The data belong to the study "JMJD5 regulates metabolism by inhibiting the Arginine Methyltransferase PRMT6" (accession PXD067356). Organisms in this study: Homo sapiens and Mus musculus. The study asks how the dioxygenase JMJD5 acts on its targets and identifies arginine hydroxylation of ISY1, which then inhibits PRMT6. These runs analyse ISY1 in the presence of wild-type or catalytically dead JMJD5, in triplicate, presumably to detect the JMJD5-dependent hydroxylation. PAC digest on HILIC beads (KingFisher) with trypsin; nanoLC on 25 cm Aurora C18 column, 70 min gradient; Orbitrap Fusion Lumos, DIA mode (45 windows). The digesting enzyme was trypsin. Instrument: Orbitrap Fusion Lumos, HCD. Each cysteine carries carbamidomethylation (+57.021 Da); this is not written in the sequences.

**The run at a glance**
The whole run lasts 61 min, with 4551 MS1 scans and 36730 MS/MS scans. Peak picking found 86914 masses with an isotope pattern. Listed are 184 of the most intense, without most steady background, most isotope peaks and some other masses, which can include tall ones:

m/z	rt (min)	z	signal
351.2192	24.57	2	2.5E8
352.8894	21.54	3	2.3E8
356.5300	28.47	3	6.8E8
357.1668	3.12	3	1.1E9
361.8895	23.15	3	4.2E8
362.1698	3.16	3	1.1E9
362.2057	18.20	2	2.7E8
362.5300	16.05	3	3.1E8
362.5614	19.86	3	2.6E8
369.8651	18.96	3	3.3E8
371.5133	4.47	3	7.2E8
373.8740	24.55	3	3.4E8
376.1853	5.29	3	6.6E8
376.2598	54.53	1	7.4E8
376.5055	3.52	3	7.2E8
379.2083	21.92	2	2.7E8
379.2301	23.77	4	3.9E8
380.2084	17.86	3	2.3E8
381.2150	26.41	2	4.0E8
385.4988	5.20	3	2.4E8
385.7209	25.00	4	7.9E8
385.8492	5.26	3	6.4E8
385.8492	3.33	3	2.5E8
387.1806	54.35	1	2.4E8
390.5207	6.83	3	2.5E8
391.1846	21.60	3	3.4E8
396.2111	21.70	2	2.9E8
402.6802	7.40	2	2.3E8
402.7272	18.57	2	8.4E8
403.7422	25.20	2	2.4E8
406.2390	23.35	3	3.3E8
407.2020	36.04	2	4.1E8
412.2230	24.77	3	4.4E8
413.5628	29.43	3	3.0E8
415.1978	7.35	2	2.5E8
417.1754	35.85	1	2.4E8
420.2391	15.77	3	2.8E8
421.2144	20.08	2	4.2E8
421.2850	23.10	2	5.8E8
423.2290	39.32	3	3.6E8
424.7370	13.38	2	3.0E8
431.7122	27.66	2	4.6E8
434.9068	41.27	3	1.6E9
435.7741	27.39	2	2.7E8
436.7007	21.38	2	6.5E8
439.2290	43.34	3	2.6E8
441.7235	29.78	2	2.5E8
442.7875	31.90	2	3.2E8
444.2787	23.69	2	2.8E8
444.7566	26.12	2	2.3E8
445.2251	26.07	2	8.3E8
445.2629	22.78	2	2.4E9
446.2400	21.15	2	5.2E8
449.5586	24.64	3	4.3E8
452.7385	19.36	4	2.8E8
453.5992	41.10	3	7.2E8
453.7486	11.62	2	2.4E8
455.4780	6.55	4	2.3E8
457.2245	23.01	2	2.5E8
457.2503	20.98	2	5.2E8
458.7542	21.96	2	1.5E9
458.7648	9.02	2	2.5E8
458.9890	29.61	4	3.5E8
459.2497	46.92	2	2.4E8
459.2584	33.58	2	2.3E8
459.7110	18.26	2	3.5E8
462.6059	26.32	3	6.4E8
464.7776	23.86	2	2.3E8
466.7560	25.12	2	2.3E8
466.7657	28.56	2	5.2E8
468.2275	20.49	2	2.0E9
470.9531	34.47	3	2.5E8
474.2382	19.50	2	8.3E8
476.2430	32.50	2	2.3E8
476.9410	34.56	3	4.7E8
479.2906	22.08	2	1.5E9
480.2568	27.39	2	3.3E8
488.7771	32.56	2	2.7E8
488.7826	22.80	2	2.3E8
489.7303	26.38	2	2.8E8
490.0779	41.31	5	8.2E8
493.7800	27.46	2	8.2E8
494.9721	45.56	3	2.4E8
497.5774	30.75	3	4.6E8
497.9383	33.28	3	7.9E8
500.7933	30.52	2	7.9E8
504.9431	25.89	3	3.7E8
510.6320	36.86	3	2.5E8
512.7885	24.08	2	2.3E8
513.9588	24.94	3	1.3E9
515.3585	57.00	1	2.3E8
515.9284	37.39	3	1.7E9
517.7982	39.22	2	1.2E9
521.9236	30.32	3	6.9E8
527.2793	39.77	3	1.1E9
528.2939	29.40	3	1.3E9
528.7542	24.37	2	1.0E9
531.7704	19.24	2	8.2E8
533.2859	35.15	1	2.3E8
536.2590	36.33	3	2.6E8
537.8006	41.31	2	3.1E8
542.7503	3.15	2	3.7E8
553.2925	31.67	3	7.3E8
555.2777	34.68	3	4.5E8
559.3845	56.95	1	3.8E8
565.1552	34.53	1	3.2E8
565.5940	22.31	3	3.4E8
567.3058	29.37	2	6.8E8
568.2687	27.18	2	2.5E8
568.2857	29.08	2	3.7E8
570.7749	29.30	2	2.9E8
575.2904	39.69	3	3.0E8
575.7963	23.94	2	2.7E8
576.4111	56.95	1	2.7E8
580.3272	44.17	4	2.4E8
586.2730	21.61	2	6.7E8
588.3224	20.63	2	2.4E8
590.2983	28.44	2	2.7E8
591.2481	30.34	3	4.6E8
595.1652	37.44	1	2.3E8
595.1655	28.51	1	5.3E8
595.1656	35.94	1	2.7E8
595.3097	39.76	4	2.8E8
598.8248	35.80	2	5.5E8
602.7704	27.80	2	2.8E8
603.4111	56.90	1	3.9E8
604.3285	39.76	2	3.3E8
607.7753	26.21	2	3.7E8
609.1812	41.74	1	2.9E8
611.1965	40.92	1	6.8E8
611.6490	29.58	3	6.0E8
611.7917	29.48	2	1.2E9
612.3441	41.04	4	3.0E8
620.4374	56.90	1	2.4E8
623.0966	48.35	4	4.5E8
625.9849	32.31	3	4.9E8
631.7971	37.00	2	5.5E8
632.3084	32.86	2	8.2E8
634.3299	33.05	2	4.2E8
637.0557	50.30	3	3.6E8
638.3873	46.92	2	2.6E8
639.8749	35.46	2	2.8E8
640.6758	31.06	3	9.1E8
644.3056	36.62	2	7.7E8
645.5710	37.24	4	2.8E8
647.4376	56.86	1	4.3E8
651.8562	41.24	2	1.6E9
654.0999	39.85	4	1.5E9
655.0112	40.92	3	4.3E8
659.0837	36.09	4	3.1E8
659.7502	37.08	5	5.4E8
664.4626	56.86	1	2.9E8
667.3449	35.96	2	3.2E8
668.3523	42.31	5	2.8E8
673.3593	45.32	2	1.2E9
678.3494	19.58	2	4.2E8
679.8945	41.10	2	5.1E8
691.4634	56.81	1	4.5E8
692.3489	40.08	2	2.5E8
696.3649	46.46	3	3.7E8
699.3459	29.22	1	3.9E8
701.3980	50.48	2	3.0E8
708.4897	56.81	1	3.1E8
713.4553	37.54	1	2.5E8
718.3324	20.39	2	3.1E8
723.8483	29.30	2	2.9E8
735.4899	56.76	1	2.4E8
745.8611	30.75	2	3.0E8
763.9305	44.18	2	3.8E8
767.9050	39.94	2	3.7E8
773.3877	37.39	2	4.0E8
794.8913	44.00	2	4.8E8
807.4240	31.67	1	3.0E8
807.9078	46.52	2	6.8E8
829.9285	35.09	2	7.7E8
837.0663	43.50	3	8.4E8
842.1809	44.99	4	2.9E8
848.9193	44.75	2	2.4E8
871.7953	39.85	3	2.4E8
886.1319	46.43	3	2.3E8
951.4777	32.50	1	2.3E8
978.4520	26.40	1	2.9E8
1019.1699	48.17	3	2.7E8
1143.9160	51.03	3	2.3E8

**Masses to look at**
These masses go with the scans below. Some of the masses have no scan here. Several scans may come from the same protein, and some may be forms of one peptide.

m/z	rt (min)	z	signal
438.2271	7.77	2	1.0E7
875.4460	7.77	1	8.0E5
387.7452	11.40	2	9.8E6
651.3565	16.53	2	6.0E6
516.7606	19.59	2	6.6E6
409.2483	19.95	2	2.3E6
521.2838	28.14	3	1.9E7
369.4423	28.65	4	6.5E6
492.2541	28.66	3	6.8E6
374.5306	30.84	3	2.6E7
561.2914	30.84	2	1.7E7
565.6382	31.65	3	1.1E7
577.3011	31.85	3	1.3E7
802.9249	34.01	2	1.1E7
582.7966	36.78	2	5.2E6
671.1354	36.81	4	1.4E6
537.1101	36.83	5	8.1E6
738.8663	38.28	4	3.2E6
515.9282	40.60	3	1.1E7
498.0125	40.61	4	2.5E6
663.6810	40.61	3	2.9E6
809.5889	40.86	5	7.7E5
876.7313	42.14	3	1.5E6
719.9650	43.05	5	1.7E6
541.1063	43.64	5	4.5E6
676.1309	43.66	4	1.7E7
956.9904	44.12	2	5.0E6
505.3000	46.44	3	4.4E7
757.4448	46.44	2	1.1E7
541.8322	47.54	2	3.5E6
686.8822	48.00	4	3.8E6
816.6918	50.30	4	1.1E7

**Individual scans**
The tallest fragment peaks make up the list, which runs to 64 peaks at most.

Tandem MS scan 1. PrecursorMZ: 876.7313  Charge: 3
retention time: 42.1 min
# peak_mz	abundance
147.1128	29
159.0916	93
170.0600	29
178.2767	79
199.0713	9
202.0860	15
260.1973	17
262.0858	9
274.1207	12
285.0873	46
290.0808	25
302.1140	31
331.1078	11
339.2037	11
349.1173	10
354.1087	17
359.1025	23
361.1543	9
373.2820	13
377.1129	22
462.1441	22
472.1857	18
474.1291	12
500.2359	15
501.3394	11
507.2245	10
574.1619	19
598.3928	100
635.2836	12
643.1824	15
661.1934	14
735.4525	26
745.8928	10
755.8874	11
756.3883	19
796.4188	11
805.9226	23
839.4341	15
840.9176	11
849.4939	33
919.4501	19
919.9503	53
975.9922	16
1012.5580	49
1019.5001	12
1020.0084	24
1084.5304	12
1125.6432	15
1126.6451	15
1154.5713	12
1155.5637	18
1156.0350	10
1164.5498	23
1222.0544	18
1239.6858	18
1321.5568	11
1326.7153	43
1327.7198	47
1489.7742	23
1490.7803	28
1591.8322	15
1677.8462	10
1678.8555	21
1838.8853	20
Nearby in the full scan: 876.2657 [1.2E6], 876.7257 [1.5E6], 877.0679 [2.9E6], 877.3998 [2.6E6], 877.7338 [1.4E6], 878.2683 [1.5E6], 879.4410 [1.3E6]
Peptide matches: {"WDCESICSTYSNLYNHPQLIK": "very high"}
Protein: Protein LTV1 homolog (LTV1, Q96GA3)
Peaks accounted for:
y1 147.1128
immonium W 159.0916
y2 260.1973
int CE-CO 262.0858
a2 274.1207
int CE 290.0808
b2 302.1140
int CST-H2O 331.1078
int PQL 339.2037
int CST 349.1173
int CES-H2O 359.1025
int SIC 361.1543
y3 373.2820
int CES 377.1129
b3 462.1441
y4 501.3394
y5 598.3928
y6 735.4525
y14++ 839.4341
y7 849.4939
y15++ 919.4501
y16++ 975.9922
y8 1012.5580
y17++ 1019.5001
y17++ isotope 1020.0084
y9 1125.6432
y9 isotope 1126.6451
y10 1239.6858
y11 1326.7153
y11 isotope 1327.7198
y12 1489.7742
y12 isotope 1490.7803
y14 1677.8462

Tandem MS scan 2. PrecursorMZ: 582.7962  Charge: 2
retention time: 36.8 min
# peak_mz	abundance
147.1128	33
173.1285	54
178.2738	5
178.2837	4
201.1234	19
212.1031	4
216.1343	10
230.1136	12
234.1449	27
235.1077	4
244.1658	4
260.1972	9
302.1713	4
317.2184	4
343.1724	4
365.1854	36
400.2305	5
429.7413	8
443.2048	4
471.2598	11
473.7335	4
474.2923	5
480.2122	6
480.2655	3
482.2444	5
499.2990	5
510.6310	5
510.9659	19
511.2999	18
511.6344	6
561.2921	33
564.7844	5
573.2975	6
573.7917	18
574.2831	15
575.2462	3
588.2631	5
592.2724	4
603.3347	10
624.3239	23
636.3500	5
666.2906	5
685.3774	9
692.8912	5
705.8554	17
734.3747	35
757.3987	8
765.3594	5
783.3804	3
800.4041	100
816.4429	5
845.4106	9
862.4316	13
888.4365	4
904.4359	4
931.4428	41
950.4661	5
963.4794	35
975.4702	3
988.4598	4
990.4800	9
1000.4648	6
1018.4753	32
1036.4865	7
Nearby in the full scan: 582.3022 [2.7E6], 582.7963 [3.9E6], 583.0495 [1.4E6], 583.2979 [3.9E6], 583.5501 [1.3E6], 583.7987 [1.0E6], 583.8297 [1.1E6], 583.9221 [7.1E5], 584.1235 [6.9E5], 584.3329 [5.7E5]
Peptide matches: {"(+43.01)-SIRVWDMSK": "moderate"}
Protein: Coatomer subunit alpha (COPA, P53621), if the peptide is right
Peaks accounted for:
y1 147.1128
a2 216.1343
y2 234.1449
y3 365.1854
b3 400.2305
y4 480.2122
b4 499.2990
parent-H2O++ 573.7917
parent-NH3++ 574.2831
y5 666.2906
b5 685.3774
y6 765.3594
b6-NH3 783.3804
b6 800.4041
y7-NH3 904.4359
b7 931.4428
a8 990.4800
b8-H2O 1000.4648
b8 1018.4753

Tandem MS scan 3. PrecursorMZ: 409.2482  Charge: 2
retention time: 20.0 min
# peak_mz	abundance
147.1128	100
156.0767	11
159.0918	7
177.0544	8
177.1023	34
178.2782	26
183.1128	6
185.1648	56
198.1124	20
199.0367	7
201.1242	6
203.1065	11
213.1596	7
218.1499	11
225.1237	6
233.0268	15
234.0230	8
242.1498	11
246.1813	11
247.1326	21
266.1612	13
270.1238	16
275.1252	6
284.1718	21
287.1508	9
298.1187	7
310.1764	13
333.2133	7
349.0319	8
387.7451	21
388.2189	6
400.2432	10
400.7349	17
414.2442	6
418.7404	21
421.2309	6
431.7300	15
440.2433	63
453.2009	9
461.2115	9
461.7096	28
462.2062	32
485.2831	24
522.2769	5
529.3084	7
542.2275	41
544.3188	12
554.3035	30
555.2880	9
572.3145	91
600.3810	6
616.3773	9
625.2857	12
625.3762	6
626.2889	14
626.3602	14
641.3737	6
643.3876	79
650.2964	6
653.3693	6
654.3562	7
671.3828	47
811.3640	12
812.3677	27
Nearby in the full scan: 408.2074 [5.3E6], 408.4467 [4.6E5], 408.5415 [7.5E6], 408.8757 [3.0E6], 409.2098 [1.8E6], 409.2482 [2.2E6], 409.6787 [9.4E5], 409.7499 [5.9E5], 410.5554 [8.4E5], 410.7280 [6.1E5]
Peptide matches: {"(+43.01)-RTLASVK": "moderate"}
Protein: Coatomer subunit alpha (COPA, P53621), if the peptide is right
Peaks accounted for:
y1 147.1128
y2 246.1813
y3 333.2133
parent-H2O++ 400.2432
parent-NH3++ 400.7349
b3 414.2442
b4 485.2831
a5 544.3188
b5-H2O 554.3035
b5-NH3 555.2880
b5 572.3145
a6 643.3876
b6-H2O 653.3693
b6-NH3 654.3562
b6 671.3828

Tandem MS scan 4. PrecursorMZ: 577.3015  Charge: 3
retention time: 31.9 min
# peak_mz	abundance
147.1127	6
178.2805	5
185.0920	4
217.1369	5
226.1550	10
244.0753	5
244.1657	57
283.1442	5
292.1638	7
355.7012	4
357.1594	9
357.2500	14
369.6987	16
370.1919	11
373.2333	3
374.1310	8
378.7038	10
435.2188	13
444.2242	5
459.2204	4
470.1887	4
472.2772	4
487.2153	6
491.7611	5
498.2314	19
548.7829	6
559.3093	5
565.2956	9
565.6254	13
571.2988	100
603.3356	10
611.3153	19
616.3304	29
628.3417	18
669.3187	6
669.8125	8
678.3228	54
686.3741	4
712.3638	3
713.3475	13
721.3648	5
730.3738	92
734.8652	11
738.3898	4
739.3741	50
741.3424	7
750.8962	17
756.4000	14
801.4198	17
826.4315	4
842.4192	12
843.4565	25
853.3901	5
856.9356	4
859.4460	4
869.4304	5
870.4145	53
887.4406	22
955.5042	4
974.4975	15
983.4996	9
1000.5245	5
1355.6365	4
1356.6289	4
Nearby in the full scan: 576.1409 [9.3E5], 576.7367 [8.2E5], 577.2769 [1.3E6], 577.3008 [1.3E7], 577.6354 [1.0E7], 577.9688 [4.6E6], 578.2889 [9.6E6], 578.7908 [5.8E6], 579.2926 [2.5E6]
Peptide matches: {"QTERIQMINGSDLPK": "very high"}
Protein: Protein LTV1 homolog (LTV1, Q96GA3)
Peaks accounted for:
y1 147.1127
y2-H2O 226.1550
y2 244.1657
y3 357.2500
b6-H2O++ 369.6987
b6-NH3++ 370.1919
int NGSD 374.1310
b6++ 378.7038
b7-H2O++ 435.2188
b7++ 444.2242
y4 472.2772
b8-H2O++ 491.7611
b4-NH3 498.2314
b9-H2O++ 548.7829
y5 559.3093
parent-H2O+++ 571.2988
b5-NH3 611.3153
y6 616.3304
b5 628.3417
b12-H2O++ 678.3228
y12++ 686.3741
y7-H2O 712.3638
y7-NH3 713.3475
y7 730.3738
b13-H2O++ 734.8652
b6-H2O 738.3898
b6-NH3 739.3741
y13++ 750.8962
b6 756.4000
y14++ 801.4198
y8-NH3 826.4315
y8 843.4565
a7 859.4460
b7-H2O 869.4304
b7-NH3 870.4145
b7 887.4406
y9 974.4975
b8-NH3 983.4996
b8 1000.5245
b12-H2O 1355.6365
b12-NH3 1356.6289

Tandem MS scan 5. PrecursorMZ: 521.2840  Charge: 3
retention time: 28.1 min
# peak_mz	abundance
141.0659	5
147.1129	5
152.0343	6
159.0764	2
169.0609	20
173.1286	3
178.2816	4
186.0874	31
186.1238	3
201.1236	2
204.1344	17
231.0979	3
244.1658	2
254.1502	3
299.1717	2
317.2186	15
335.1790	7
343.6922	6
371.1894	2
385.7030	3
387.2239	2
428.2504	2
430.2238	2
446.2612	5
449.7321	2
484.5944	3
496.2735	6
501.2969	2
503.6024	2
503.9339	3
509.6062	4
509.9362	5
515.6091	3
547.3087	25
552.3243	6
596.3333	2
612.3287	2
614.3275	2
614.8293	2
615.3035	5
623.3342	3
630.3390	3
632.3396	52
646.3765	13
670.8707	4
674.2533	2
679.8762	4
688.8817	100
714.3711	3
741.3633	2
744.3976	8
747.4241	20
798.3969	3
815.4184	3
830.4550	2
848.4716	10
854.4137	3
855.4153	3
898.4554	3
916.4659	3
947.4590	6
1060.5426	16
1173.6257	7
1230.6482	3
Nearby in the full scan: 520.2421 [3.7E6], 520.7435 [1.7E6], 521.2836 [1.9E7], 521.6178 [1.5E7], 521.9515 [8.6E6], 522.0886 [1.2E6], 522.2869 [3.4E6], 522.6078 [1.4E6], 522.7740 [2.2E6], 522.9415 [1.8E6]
Peptide matches: {"GQICRVTTVTEIGK": "very high"}
Protein: Coatomer subunit alpha (COPA, P53621)
Peaks accounted for:
y1 147.1129
b2-NH3 169.0609
int VT-CO 173.1286
b2 186.0874
y2-H2O 186.1238
int VT 201.1236
y2 204.1344
int TE 231.0979
b3 299.1717
y3 317.2186
y4-H2O 428.2504
int ICR 430.2238
y4 446.2612
b8-H2O++ 449.7321
parent-NH3+++ 515.6091
y5 547.3087
y10++ 552.3243
b5 615.3035
y11-H2O++ 623.3342
y11++ 632.3396
y6 646.3765
y12-H2O++ 679.8762
y12++ 688.8817
b6 714.3711
y13-NH3++ 744.3976
y7 747.4241
b7-NH3 798.3969
b7 815.4184
y8-H2O 830.4550
y8 848.4716
b8-H2O 898.4554
b8 916.4659

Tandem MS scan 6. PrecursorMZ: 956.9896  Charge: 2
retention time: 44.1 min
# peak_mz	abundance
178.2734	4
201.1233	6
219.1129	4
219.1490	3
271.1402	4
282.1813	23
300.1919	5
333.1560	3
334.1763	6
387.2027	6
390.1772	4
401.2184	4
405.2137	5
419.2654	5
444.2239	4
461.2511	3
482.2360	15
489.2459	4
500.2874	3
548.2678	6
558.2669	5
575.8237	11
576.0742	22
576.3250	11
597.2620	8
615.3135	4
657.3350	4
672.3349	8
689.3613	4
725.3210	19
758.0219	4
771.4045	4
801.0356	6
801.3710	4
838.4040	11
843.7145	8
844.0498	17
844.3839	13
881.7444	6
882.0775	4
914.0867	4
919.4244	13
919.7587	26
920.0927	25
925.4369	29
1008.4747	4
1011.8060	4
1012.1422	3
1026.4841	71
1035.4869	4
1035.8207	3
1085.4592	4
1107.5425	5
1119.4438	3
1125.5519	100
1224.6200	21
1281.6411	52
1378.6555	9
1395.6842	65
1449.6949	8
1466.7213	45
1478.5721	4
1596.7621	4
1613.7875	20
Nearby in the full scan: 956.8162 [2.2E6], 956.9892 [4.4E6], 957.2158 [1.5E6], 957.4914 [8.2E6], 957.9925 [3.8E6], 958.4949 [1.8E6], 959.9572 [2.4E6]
Peptide matches: {"LSVFANGVVTSIQDRYGS": "very high"}
Protein: ADP-ribosylation factor GTPase-activating protein 3 (ARFGAP3, Q9NP61)
Peaks accounted for:
b2 201.1233
int FA 219.1129
int NGV 271.1402
b3-H2O 282.1813
b3 300.1919
int FAN 333.1560
int SVF 334.1763
int FANG 390.1772
int SVFA 405.2137
y4 482.2360
b5-H2O 500.2874
y5 597.2620
b6-NH3 615.3135
b7-NH3 672.3349
b7 689.3613
y6 725.3210
b8-NH3 771.4045
y7 838.4040
y8 925.4369
y9-H2O 1008.4747
y9 1026.4841
y10-H2O 1107.5425
y10 1125.5519
y11 1224.6200
y12 1281.6411
y13-NH3 1378.6555
y13 1395.6842
y14-NH3 1449.6949
y14 1466.7213
y15-NH3 1596.7621
y15 1613.7875

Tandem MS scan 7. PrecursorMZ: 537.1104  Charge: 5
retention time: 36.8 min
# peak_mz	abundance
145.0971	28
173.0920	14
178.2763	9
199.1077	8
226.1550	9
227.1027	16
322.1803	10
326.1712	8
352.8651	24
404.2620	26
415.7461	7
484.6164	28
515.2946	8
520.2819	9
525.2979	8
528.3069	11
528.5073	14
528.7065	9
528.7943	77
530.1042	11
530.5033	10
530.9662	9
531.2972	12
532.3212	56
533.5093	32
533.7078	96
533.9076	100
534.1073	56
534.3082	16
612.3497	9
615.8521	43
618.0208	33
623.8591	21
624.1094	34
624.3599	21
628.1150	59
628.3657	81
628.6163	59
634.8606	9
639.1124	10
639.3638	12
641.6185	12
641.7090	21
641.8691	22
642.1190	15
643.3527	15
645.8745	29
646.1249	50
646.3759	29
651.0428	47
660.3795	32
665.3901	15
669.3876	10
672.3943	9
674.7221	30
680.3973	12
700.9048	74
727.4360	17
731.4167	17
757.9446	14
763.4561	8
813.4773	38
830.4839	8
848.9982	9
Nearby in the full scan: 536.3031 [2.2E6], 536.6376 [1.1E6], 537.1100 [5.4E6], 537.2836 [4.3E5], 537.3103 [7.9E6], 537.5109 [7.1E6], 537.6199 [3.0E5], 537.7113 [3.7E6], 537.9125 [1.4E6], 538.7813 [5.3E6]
Peptide matches: {"TAATFARRLLELGPKPEVAQQTRK": "high"}
Protein: Coatomer subunit alpha (COPA, P53621)
Peaks accounted for:
a2 145.0971
b2 173.0920
int PE-CO 199.1077
int PK 226.1550
int PE 227.1027
y5-NH3++ 322.1803
int PEV 326.1712
y9+++ 352.8651
y3 404.2620
y7++ 415.7461
y13+++ 484.6164
y4-NH3 515.2946
y9-NH3++ 520.2819
y9++ 528.7943
y4 532.3212
parent-H2O^5 533.5093
parent-NH3^5 533.7078
parent-NH3^5 isotope 533.9076
parent-NH3^5 2nd isotope 534.1073
parent-NH3^5 3rd isotope 534.3082
b11++ 615.8521
b17+++ 618.0208
y5-NH3 643.3527
b18+++ 651.0428
y5 660.3795
b12++ 672.3943
b19+++ 674.7221
b13++ 700.9048
y6 731.4167
b15++ 813.4773
y7 830.4839

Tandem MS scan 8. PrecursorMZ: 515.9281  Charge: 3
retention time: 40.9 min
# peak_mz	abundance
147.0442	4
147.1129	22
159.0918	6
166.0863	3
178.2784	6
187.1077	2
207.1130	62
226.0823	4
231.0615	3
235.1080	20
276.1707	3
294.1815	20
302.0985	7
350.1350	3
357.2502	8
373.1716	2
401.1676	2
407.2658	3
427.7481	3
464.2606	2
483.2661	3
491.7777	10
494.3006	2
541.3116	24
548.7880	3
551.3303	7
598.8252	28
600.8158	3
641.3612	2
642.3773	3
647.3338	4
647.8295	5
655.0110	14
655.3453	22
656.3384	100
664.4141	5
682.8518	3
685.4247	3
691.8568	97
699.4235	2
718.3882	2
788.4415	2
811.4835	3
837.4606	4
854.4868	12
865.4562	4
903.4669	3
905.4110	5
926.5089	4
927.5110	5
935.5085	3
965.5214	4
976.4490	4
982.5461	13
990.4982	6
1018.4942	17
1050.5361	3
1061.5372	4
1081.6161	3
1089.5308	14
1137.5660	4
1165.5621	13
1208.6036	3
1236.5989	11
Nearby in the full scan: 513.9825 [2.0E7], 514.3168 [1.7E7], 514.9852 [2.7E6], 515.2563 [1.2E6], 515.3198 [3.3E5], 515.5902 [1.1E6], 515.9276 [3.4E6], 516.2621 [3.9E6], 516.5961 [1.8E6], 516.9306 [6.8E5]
Peptide matches: {"ENTSWDFLGHPLK via the M+2 peak": "high"}
Protein: Cytochrome b5 reductase 4 (CYB5R4, Q7L1T6)
Peaks accounted for:
y1 147.1129
immonium W 159.0918
b2-H2O 226.0823
y5++ 276.1707
y3 357.2502
y5 551.3303
y6 664.4141
y7 811.4835
y8 926.5089
y8 isotope 927.5110

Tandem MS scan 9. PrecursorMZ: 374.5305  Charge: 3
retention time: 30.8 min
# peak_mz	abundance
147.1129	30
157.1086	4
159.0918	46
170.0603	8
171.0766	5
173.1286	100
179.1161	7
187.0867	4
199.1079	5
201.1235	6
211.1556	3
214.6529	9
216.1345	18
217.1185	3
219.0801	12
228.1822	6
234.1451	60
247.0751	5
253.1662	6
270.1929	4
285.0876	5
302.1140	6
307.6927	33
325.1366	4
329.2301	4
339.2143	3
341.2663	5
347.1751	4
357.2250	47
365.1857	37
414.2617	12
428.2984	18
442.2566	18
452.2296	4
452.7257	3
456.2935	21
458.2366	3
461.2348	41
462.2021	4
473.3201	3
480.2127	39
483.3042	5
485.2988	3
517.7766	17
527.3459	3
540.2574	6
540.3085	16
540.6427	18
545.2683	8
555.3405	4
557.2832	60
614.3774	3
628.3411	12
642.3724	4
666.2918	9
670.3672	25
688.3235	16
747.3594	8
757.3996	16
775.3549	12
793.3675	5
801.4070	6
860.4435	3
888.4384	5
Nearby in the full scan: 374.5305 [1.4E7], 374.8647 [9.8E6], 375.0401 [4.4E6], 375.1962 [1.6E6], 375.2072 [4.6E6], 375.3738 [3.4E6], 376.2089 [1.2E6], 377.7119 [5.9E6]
Peptide matches: {"SIRVWDMSK": "very high"}
Protein: Coatomer subunit alpha (COPA, P53621)
Peaks accounted for:
y1 147.1129
immonium W 159.0918
a2 173.1286
b3++ 179.1161
b2 201.1235
y2-H2O 216.1345
y2-NH3 217.1185
int MS 219.0801
y2 234.1451
int DM 247.0751
int IR 270.1929
int WD 302.1140
y5-NH3++ 325.1366
a3 329.2301
b3-H2O 339.2143
y3-H2O 347.1751
b3 357.2250
y3 365.1857
a4 428.2984
int RVW 442.2566
y7-H2O++ 452.2296
y7-NH3++ 452.7257
b4 456.2935
y7++ 461.2348
y4-H2O 462.2021
y4 480.2127
y8++ 517.7766
int IRVW 555.3405
int RVWD 557.2832
a5 614.3774
b5 642.3724
y5 666.2918
b6 757.3996
a7 860.4435
b7 888.4384

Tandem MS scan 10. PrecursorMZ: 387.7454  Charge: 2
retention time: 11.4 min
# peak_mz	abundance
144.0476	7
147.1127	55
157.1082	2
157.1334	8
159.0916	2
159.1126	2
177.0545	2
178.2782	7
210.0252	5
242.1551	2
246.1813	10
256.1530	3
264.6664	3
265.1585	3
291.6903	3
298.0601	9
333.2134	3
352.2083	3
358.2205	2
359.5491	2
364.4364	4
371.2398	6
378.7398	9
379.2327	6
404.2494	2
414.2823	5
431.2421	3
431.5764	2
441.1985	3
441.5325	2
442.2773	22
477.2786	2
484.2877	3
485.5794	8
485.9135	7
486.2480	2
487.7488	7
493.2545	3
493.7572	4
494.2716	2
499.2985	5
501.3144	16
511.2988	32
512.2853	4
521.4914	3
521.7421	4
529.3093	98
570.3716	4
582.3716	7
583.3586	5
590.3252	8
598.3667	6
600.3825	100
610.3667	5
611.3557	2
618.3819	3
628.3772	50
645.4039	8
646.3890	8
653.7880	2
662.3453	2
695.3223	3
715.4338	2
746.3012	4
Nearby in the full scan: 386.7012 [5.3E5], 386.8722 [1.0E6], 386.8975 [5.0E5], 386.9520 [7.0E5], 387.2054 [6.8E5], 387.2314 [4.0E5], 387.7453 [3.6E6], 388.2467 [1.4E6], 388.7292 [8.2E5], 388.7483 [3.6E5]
Peptide matches: {"RTLASVK": "very high"}
Protein: Coatomer subunit alpha (COPA, P53621)
Peaks accounted for:
y1 147.1127
y2 246.1813
b5-H2O++ 256.1530
b5++ 265.1585
y3 333.2134
b3 371.2398
parent-H2O++ 378.7398
parent-NH3++ 379.2327
y4 404.2494
a4 414.2823
b4 442.2773
a5 501.3144
b5-H2O 511.2988
b5-NH3 512.2853
b5 529.3093
a6 600.3825
b6-H2O 610.3667
b6-NH3 611.3557
y6 618.3819
b6 628.3772

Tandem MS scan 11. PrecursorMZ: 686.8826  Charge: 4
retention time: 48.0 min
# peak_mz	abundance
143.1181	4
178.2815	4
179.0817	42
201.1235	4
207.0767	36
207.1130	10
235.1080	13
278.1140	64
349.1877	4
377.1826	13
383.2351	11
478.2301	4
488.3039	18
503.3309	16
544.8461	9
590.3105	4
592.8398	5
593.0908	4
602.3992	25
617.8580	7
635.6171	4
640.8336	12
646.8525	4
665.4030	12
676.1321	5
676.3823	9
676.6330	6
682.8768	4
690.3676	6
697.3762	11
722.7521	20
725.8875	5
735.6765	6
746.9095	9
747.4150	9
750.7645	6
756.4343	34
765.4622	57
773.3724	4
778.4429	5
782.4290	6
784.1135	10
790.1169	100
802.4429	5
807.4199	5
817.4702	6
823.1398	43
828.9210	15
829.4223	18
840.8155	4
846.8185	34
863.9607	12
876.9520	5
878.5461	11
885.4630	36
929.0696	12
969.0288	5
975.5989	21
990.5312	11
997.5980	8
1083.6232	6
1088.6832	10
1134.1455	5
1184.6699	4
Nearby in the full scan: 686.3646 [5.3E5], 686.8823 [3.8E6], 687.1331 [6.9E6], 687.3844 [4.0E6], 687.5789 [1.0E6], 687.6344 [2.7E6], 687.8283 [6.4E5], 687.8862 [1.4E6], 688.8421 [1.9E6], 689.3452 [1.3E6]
Peptide matches: {"(+43.01)-YAVTTGDHGIIRTLDLPIYVTRVK": "high"}
Protein: Coatomer subunit alpha (COPA, P53621)
Peaks accounted for:
a1 179.0817
int VT 201.1235
b1 207.0767
b2 278.1140
a3 349.1877
b3 377.1826
y6++ 383.2351
b4 478.2301
y8++ 488.3039
y4 503.3309
y9++ 544.8461
y21++++ 592.8398
y21++++ isotope 593.0908
y5 602.3992
y17+++ 665.4030
y19+++ 722.7521
y20+++ 756.4343
y6 765.4622
y21+++ 790.1169
y22+++ 823.1398
b15++ 828.9210
b15++ isotope 829.4223
y23+++ 846.8185
b16-NH3++ 876.9520
y7 878.5461
b16++ 885.4630
y16++ 929.0696
y8 975.5989
b18++ 990.5312
y17++ 997.5980
y19++ 1083.6232
y9 1088.6832
y20++ 1134.1455
y21++ 1184.6699

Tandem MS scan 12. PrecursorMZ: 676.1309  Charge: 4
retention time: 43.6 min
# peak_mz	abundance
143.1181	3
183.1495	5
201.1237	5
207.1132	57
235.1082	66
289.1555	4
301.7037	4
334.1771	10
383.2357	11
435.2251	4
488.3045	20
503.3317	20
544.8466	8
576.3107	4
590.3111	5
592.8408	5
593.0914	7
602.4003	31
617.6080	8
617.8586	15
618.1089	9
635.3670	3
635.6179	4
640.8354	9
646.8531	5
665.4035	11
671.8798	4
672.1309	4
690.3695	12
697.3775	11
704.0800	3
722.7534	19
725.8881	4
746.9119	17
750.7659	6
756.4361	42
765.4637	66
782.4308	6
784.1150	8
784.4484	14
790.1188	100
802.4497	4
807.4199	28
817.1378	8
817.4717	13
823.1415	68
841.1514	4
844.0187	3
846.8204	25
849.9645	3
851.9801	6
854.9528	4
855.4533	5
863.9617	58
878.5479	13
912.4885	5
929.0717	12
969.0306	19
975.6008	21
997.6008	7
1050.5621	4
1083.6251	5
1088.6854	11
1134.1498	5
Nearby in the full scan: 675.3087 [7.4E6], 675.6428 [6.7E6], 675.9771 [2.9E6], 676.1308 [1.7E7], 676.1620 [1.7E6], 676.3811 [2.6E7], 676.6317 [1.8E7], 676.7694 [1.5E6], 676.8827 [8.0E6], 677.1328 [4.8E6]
Against scan 11, the neutral mass is about 43.01 Da lighter. Recurring here: scan 11's y19++, y19+++, y20++, y20+++, y21+++, y21++++, y22+++ and y23+++. Shifted by that mass, divided by the ion's charge: that scan's b2 to 235.1082, b3 to 334.1771, b4 to 435.2251, b15++ to 807.4199, b16++ to 863.9617.
Peptide matches: {"YAVTTGDHGIIRTLDLPIYVTRVK": "very high"}
Protein: Coatomer subunit alpha (COPA, P53621)
Peaks accounted for:
int VT 201.1237
a2 207.1132
b2 235.1082
y5++ 301.7037
b3 334.1771
y6++ 383.2357
b4 435.2251
y8++ 488.3045
y4 503.3317
y9++ 544.8466
b16+++ 576.3107
y21++++ 592.8408
y21++++ isotope 593.0914
y5 602.4003
y22++++ 617.6080
y22++++ isotope 617.8586
y22++++ 2nd isotope 618.1089
y23++++ 635.3670
y23++++ isotope 635.6179
y17+++ 665.4035
parent-NH3++++ 671.8798
parent-NH3++++ isotope 672.1309
y19+++ 722.7534
y20+++ 756.4361
y6 765.4637
y21+++ 790.1188
b15++ 807.4199
y22+++ 823.1415
y14++ 844.0187
y23+++ 846.8204
b16-H2O++ 854.9528
b16-NH3++ 855.4533
b16++ 863.9617
y7 878.5479
b17++ 912.4885
y16++ 929.0717
b18++ 969.0306
y8 975.6008
y17++ 997.6008
b19++ 1050.5621
y19++ 1083.6251
y9 1088.6854
y20++ 1134.1498

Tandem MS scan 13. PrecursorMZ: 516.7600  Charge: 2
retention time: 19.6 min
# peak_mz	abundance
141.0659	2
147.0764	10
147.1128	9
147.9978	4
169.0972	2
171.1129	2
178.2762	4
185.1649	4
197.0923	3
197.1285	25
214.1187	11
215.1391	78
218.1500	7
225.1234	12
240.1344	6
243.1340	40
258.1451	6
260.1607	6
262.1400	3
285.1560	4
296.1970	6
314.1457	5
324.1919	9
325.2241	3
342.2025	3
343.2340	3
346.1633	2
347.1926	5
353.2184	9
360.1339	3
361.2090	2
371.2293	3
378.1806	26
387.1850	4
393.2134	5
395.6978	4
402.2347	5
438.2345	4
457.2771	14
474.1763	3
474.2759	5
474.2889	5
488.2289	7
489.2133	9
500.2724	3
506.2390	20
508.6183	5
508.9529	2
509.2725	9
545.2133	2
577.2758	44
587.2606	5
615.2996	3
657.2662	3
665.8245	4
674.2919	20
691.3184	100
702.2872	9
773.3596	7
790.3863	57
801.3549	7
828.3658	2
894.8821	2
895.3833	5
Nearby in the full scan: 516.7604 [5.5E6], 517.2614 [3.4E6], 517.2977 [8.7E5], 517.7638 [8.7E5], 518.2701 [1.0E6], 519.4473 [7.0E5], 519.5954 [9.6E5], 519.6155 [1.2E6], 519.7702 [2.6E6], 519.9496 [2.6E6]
Peptide matches: {"ELVNAQCAK": "very high"}
Protein: Mediator of RNA polymerase II transcription subunit 31 (MED31, Q9Y3C7)
Peaks accounted for:
y1 147.1128
int VN 214.1187
a2 215.1391
y2 218.1500
b2-H2O 225.1234
b2 243.1340
int VNA 285.1560
int NAQ 314.1457
b3-H2O 324.1919
b3 342.2025
y6++ 346.1633
int AQC 360.1339
y3 378.1806
y7-NH3++ 387.1850
y7++ 395.6978
b4-H2O 438.2345
int NAQC 474.1763
y4-H2O 488.2289
y4-NH3 489.2133
y4 506.2390
b5-H2O 509.2725
y5 577.2758
y6-NH3 674.2919
y6 691.3184
y7-NH3 773.3596
y7 790.3863

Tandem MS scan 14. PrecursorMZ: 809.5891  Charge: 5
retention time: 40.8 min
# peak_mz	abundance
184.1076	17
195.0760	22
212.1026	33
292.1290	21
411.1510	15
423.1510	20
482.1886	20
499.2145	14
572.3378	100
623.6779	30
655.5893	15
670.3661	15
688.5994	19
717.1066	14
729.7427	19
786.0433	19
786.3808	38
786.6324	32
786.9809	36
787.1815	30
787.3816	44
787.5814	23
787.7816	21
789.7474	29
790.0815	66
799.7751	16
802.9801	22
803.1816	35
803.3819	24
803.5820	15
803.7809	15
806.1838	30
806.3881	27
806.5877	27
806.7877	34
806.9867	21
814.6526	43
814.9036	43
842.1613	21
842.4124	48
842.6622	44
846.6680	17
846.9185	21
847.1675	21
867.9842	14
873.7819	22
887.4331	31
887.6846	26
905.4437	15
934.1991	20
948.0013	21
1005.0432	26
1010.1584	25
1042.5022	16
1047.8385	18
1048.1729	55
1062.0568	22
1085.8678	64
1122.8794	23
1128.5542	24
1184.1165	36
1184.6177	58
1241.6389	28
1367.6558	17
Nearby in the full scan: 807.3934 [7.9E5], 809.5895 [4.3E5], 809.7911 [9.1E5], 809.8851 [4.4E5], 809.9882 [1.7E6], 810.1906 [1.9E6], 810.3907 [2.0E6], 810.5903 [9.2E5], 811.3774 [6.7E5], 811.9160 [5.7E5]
Peptide matches: {"NPTDAYQLNYDMHNPFDICAASYRPIYRGKPVEK": "low"}
Protein: Coatomer subunit alpha (COPA, P53621), if the peptide is right
Peaks accounted for:
a2 184.1076
b2-NH3 195.0760
b2 212.1026
b4-NH3 411.1510
b5-NH3 482.1886
b5 499.2145
y20+++ 789.7474
y20+++ isotope 790.0815
parent-NH3^5 806.1838
parent-NH3^5 isotope 806.3881
parent-NH3^5 2nd isotope 806.5877
parent-NH3^5 3rd isotope 806.7877
y15++ 867.9842
y16++ 948.0013
y26+++ 1047.8385
y26+++ isotope 1048.1729
y18++ 1062.0568
y20++ 1184.1165
y20++ isotope 1184.6177

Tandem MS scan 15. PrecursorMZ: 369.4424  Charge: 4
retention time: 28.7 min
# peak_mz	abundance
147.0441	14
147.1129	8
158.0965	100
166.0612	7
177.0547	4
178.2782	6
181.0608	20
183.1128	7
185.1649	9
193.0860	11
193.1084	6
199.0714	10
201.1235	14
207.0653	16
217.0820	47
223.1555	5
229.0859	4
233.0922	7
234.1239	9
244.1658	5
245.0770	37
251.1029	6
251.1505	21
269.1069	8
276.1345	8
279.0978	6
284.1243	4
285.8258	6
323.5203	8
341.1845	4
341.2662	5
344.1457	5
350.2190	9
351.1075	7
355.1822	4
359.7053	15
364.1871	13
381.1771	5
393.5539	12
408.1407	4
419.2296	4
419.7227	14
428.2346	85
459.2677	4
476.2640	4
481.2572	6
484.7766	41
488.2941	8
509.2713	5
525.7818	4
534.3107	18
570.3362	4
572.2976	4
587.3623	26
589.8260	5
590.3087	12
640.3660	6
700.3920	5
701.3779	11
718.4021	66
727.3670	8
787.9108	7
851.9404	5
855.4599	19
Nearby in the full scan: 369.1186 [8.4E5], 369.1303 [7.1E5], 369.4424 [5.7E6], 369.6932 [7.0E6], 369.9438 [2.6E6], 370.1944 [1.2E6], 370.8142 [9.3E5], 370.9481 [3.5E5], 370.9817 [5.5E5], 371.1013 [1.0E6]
Peptide matches: {"YDEVLHMVRNAK": "very high"}
Protein: Coatomer subunit alpha (COPA, P53621)
Peaks accounted for:
y1 147.1129
y2-NH3 201.1235
int DE-CO 217.0820
int LH-CO 223.1555
int DE 245.0770
a2 251.1029
int LH 251.1505
int HM 269.1069
b2 279.0978
y7+++ 285.8258
y8+++ 323.5203
int DEV 344.1457
int VLH 350.2190
y6++ 359.7053
b3 408.1407
y7-NH3++ 419.7227
y7++ 428.2346
y8-NH3++ 476.2640
int VLHM 481.2572
y8++ 484.7766
y4 488.2941
y9++ 534.3107
y5-NH3 570.3362
y5 587.3623
y10-H2O++ 589.8260
y6-NH3 701.3779
y6 718.4021
y7 855.4599

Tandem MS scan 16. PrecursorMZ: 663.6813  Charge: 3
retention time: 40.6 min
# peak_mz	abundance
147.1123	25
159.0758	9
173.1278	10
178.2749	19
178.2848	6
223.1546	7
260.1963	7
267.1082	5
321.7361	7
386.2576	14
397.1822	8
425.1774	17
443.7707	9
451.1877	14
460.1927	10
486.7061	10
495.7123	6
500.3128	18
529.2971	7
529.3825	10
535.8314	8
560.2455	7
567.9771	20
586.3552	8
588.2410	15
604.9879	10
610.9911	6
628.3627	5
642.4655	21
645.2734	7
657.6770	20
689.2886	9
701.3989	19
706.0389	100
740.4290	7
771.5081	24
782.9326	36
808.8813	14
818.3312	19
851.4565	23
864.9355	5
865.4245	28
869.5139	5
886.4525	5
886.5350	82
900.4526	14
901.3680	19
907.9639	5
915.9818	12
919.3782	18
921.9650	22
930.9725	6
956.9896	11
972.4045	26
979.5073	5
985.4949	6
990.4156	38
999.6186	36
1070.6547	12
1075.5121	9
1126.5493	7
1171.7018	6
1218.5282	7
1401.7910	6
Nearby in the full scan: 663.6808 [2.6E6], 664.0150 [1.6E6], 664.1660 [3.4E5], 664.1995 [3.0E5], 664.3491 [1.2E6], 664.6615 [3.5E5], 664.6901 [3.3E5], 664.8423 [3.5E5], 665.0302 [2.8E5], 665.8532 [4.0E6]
Peptide matches: {"SAEHYTETALDEIRLLK": "very high"}
Protein: SRSF protein kinase 1 (SRPK1, Q96SB4)
Peaks accounted for:
y1 147.1123
b2 159.0758
y2 260.1963
int EH 267.1082
y5++ 321.7361
y6++ 386.2576
a4 397.1822
b4 425.1774
y7++ 443.7707
b8-H2O++ 451.1877
b8++ 460.1927
b9-H2O++ 486.7061
b9++ 495.7123
y8++ 500.3128
y4 529.3825
y9++ 535.8314
a5 560.2455
y14+++ 567.9771
y10++ 586.3552
b5 588.2410
y15+++ 610.9911
y5 642.4655
parent-H2O+++ 657.6770
b6 689.2886
y12++ 701.3989
y6 771.5081
y13++ 782.9326
b14++ 808.8813
b7 818.3312
y14++ 851.4565
b15++ 865.4245
y7-NH3 869.5139
y7 886.5350
b8-H2O 901.3680
y15++ 915.9818
b8 919.3782
b16++ 921.9650
b9-H2O 972.4045
b9 990.4156
y8 999.6186
y9 1070.6547
y10 1171.7018
b11 1218.5282
y12 1401.7910

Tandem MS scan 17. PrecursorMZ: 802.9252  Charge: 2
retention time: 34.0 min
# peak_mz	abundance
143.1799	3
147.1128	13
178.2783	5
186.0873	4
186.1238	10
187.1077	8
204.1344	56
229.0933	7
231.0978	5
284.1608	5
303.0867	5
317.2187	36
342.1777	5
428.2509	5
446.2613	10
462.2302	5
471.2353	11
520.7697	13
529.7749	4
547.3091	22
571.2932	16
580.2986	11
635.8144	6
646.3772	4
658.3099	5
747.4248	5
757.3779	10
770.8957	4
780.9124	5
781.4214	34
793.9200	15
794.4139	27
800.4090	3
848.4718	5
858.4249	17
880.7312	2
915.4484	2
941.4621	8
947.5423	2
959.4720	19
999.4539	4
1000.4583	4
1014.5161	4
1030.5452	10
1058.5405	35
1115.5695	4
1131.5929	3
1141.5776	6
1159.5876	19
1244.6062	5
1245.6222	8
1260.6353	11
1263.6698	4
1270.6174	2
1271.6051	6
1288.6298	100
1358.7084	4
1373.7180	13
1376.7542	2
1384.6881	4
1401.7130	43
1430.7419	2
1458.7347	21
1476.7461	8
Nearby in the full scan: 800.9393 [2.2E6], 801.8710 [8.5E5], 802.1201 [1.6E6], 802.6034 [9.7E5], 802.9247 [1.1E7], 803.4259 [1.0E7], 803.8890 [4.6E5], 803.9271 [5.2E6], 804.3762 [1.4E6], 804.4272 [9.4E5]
Relative to scan 5, this peptide measures about 43.01 Da heavier. The peaks in common include that scan's y1, y2, y3, y4, y5, y6, y7 and y8. Moved by the same mass: scan 5's b2 to 229.0933, b3 to 342.1777, b5 to 658.3099, b6 to 757.3779, b7 to 858.4249.
Peptide matches: {"(+43.01)-GQICRVTTVTEIGK": "high"}
Protein: Coatomer subunit alpha (COPA, P53621)
Peaks accounted for:
y1 147.1128
y2-H2O 186.1238
y2-NH3 187.1077
y2 204.1344
b2 229.0933
int TE 231.0978
y3 317.2187
b3 342.1777
y4-H2O 428.2509
y4 446.2613
b8-H2O++ 471.2353
b9-H2O++ 520.7697
b9++ 529.7749
y5 547.3091
b10-H2O++ 571.2932
b10++ 580.2986
b11-H2O++ 635.8144
y6 646.3772
b5 658.3099
y7 747.4248
b6 757.3779
parent-H2O++ 793.9200
parent-NH3++ 794.4139
y8 848.4718
b7 858.4249
b8-H2O 941.4621
y9 947.5423
b8 959.4720
a9 1030.5452
b9 1058.5405
a10 1131.5929
b10-H2O 1141.5776
b10 1159.5876
a11 1260.6353
y11 1263.6698
b11-H2O 1270.6174
b11-NH3 1271.6051
b11 1288.6298
a12 1373.7180
y12 1376.7542
b12-NH3 1384.6881
b12 1401.7130
a13 1430.7419
b13 1458.7347

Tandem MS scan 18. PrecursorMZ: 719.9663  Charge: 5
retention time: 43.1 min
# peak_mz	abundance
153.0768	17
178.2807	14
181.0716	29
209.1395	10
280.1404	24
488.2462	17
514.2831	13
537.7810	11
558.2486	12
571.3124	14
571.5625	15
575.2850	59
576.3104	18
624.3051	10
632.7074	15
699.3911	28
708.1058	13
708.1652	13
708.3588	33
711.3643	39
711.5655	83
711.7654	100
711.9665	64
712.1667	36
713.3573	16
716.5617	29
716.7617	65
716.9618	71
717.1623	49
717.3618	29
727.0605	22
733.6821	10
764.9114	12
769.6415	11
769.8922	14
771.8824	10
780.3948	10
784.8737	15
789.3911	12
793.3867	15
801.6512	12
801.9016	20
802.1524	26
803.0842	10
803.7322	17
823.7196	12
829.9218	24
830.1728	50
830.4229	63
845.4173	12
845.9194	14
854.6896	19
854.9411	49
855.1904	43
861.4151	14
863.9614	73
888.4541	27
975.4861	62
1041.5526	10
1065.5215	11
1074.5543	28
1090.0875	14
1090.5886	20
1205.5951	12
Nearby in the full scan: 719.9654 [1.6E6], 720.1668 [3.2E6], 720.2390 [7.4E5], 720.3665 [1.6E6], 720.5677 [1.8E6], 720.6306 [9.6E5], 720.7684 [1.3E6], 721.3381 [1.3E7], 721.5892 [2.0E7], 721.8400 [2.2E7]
Peptide matches: {"(+43.01)-HVLEGHDRGVNWAAFHPTMPLIVSGADDRQVK": "low"}
Protein: Coatomer subunit alpha (COPA, P53621), if the peptide is right
Peaks accounted for:
a1 153.0768
b1 181.0716
b2 280.1404
y9++ 488.2462
y10++ 537.7810
y16+++ 576.3104
y13++ 699.3911
parent-NH3^5 716.5617
parent-NH3^5 isotope 716.7617
parent-NH3^5 2nd isotope 716.9618
parent-NH3^5 3rd isotope 717.1623
b19+++ 733.6821
y14++ 764.9114
b14-NH3++ 784.8737
b14++ 793.3867
b21+++ 803.7322
y16++ 863.9614
y8 888.4541
y9 975.4861
y19++ 1041.5526
y10 1074.5543

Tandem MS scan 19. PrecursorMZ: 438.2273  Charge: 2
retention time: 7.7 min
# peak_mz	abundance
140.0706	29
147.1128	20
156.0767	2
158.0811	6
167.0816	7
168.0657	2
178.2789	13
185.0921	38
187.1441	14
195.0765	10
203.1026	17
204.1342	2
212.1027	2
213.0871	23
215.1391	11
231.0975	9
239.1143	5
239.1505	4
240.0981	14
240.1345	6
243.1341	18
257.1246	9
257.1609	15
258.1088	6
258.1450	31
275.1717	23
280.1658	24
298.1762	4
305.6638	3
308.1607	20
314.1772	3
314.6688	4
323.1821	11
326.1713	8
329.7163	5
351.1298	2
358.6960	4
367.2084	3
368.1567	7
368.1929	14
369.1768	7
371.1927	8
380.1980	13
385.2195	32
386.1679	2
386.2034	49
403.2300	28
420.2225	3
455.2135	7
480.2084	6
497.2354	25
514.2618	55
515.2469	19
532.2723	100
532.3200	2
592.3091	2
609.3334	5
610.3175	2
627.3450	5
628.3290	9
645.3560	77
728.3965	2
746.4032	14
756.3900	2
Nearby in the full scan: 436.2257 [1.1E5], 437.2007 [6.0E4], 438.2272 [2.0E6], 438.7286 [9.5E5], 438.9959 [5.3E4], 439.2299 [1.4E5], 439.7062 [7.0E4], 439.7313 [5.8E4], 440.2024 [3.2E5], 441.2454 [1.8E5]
Peptide matches: {"ETLEQQK": "very high"}
Protein: Coatomer subunit alpha (COPA, P53621)
Peaks accounted for:
y1 147.1128
int TL-CO 187.1441
a2 203.1026
b2-H2O 213.0871
int TL 215.1391
b2 231.0975
int EQ-H2O 240.0981
int LE 243.1341
int QQ 257.1246
y2-H2O 257.1609
int EQ 258.1088
y2-NH3 258.1450
y2 275.1717
y5-H2O++ 314.1772
y5-NH3++ 314.6688
y5++ 323.1821
b3-H2O 326.1713
int EQQ-H2O 368.1567
int LEQ 371.1927
y3-H2O 385.2195
int EQQ 386.1679
y3-NH3 386.2034
y3 403.2300
b4-H2O 455.2135
y4-H2O 514.2618
y4-NH3 515.2469
y4 532.2723
y5-H2O 627.3450
y5-NH3 628.3290
y5 645.3560
y6-H2O 728.3965
y6 746.4032

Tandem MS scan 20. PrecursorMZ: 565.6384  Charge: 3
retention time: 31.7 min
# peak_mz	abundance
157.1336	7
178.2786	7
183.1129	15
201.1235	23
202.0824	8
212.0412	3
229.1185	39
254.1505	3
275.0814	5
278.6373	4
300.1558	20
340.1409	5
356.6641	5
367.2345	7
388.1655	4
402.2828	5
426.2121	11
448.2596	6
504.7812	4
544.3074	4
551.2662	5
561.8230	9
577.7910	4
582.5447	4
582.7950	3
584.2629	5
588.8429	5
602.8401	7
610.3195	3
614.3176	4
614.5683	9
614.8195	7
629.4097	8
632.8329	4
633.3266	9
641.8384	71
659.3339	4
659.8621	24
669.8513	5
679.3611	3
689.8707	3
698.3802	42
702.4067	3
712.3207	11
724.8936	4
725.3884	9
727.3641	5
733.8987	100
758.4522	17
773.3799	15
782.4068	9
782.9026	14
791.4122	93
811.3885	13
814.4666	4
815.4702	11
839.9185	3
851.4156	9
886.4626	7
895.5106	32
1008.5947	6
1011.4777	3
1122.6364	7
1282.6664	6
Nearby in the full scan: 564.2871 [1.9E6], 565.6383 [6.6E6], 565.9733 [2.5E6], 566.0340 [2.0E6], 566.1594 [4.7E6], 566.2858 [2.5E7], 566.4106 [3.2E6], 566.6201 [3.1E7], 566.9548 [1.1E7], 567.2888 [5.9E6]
Peptide matches: {"LDALCNIHENIRVK": "very high"}
Protein: Coatomer subunit alpha (COPA, P53621)
Peaks accounted for:
a2 201.1235
b2 229.1185
int CN 275.0814
b3 300.1558
int LCN 388.1655
y3 402.2828
y7++ 448.2596
y9++ 561.8230
y5 629.4097
y10-H2O++ 632.8329
y10-NH3++ 633.3266
y10++ 641.8384
y11-NH3++ 689.8707
y11++ 698.3802
y12-H2O++ 724.8936
y12-NH3++ 725.3884
y12++ 733.8987
y6 758.4522
y13-H2O++ 782.4068
y13-NH3++ 782.9026
y13++ 791.4122
y7 895.5106
y8 1008.5947
y9 1122.6364
y10 1282.6664

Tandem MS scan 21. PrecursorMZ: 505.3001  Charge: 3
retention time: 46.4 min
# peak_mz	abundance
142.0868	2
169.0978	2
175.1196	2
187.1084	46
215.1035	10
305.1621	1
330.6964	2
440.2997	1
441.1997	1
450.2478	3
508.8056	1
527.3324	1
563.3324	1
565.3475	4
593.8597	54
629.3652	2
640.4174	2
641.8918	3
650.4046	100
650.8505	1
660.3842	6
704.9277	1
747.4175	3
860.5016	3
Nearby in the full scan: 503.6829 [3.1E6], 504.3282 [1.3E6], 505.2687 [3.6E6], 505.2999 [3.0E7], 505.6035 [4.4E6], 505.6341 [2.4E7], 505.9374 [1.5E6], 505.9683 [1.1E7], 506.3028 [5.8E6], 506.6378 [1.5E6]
Peptide matches: {"DVIGLRISPLQFR": "very high"}
Protein: Coatomer subunit alpha (COPA, P53621)
Peaks accounted for:
y1 175.1196
a2 187.1084
b2 215.1035
y2-NH3 305.1621
y5++ 330.6964
int IGLR 440.2997
y3 450.2478
y8++ 508.8056
y4 563.3324
y9++ 565.3475
y10++ 593.8597
y11-NH3++ 641.8918
y11++ 650.4046
y5 660.3842
y6 747.4175
y7 860.5016

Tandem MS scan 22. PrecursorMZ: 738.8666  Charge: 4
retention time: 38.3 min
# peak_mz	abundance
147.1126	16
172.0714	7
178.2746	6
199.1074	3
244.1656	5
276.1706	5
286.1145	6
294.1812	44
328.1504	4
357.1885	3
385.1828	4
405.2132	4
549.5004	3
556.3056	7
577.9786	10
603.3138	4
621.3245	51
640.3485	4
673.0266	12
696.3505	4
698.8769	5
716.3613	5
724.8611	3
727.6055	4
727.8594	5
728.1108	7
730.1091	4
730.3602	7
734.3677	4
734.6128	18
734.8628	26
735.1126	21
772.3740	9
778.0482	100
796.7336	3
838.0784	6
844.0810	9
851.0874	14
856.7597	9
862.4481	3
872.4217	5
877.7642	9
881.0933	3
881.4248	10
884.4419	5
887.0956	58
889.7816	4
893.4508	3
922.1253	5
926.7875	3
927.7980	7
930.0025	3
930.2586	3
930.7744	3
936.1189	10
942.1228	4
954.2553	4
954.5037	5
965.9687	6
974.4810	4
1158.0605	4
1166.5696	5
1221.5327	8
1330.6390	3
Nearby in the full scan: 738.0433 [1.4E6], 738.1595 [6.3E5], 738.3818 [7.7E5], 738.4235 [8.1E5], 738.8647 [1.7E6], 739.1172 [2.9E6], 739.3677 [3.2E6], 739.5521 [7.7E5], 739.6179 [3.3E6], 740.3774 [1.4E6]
Peptide matches: {"GNNVYCLDRECRPRVLTIDPTEFK": "high"}
Protein: Coatomer subunit alpha (COPA, P53621)
Peaks accounted for:
y1 147.1126
b2 172.0714
int PT 199.1074
y2-H2O 276.1706
b3 286.1145
y2 294.1812
int PTE 328.1504
a4 357.1885
b4 385.1828
y3-H2O 405.2132
y14+++ 577.9786
y5-H2O 603.3138
y5 621.3245
y16+++ 673.0266
parent-H2O++++ 734.3677
parent-NH3++++ 734.6128
parent-NH3++++ isotope 734.8628
parent-NH3++++ 2nd isotope 735.1126
b19+++ 778.0482
b21+++ 844.0810
y20+++ 856.7597
b22+++ 887.0956
y21+++ 889.7816
y22+++ 927.7980
b23+++ 936.1189
b19-NH3++ 1158.0605
b19++ 1166.5696
b10 1221.5327

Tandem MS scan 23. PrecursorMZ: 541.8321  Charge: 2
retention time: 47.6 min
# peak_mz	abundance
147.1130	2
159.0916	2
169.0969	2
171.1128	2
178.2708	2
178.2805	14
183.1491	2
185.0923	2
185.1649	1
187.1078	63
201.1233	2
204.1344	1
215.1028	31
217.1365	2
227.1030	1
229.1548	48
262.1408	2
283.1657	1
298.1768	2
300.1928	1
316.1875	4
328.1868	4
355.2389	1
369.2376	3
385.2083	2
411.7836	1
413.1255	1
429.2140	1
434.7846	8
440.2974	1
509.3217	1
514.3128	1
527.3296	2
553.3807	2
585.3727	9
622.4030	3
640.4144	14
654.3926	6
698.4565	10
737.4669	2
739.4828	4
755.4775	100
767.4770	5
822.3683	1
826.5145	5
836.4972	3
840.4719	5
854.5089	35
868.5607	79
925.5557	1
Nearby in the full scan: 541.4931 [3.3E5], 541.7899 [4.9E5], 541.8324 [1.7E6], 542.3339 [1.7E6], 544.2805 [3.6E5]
Compared with scan 21, the neutral mass is about 431.23 Da lighter. Recurring here: scan 21's b2. Shifted by that mass, divided by the ion's charge: scan 21's y5 to 229.1548 (y2 here), y6 to 316.1875 (y3 here), y11++ to 434.7846 (y8++ here).
Peptide matches: {"DVIGLRISPL": "very high"}
Protein: Coatomer subunit alpha (COPA, P53621)
Peaks accounted for:
int IG 171.1128
int SP 185.0923
a2 187.1078
int IS 201.1233
b2 215.1028
y2 229.1548
y3-H2O 298.1768
a3 300.1928
y3 316.1875
b3 328.1868
y7-H2O++ 369.2376
b4 385.2083
y8++ 434.7846
int IGLR 440.2974
y5 585.3727
b6 654.3926
y6 698.4565
y7-H2O 737.4669
a7 739.4828
y7 755.4775
b7 767.4770
a8 826.5145
b8-H2O 836.4972
b8 854.5089
y8 868.5607

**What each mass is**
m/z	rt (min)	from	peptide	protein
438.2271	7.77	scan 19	ETLEQQK	COPA
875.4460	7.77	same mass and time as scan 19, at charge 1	ETLEQQK	COPA
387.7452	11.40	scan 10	RTLASVK	COPA
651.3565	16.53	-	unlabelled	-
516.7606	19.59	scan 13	ELVNAQCAK	MED31
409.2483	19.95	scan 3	(+43.01)-RTLASVK (uncertain)	COPA, if the peptide is right
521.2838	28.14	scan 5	GQICRVTTVTEIGK	COPA
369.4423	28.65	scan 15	YDEVLHMVRNAK	COPA
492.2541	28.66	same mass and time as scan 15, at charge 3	YDEVLHMVRNAK	COPA
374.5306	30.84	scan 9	SIRVWDMSK	COPA
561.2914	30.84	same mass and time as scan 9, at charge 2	SIRVWDMSK	COPA
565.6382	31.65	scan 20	LDALCNIHENIRVK	COPA
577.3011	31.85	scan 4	QTERIQMINGSDLPK	LTV1
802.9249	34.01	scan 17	(+43.01)-GQICRVTTVTEIGK	COPA
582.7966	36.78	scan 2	(+43.01)-SIRVWDMSK (uncertain)	COPA, if the peptide is right
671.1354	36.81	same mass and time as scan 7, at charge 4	TAATFARRLLELGPKPEVAQQTRK	COPA
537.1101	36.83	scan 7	TAATFARRLLELGPKPEVAQQTRK	COPA
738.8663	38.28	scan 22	GNNVYCLDRECRPRVLTIDPTEFK	COPA
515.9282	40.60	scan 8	ENTSWDFLGHPLK via the M+2 peak	CYB5R4
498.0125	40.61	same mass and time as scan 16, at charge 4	SAEHYTETALDEIRLLK	SRPK1
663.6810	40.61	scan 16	SAEHYTETALDEIRLLK	SRPK1
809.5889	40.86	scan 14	NPTDAYQLNYDMHNPFDICAASYRPIYRGKPVEK (uncertain)	COPA, if the peptide is right
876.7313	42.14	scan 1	WDCESICSTYSNLYNHPQLIK	LTV1
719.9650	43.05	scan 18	(+43.01)-HVLEGHDRGVNWAAFHPTMPLIVSGADDRQVK (only a guess)	COPA, if the peptide is right
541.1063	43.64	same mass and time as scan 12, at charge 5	YAVTTGDHGIIRTLDLPIYVTRVK	COPA
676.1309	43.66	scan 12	YAVTTGDHGIIRTLDLPIYVTRVK	COPA
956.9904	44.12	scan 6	LSVFANGVVTSIQDRYGS	ARFGAP3
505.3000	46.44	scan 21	DVIGLRISPLQFR	COPA
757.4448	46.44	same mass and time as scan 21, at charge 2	DVIGLRISPLQFR	COPA
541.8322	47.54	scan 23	DVIGLRISPL	COPA
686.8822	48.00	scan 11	(+43.01)-YAVTTGDHGIIRTLDLPIYVTRVK	COPA
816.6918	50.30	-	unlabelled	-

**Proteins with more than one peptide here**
- Scans 1 and 4: 2 peptides of Protein LTV1 homolog (LTV1, Q96GA3). These scans cover residues 348-368 and 398-412 of its 475 residues.
- Scans 5, 7, 9, 10, 11, 12, 15, 17, 19, 20, 21, 22 and 23: 11 peptides of Coatomer subunit alpha (COPA, P53621). These scans cover residues 272-280, 481-487, 518-531, 551-598, 608-619, 1076-1082, 1120-1143 and 1198-1224 of its 1224 residues. Scans 2, 3, 14 and 18 may belong here too.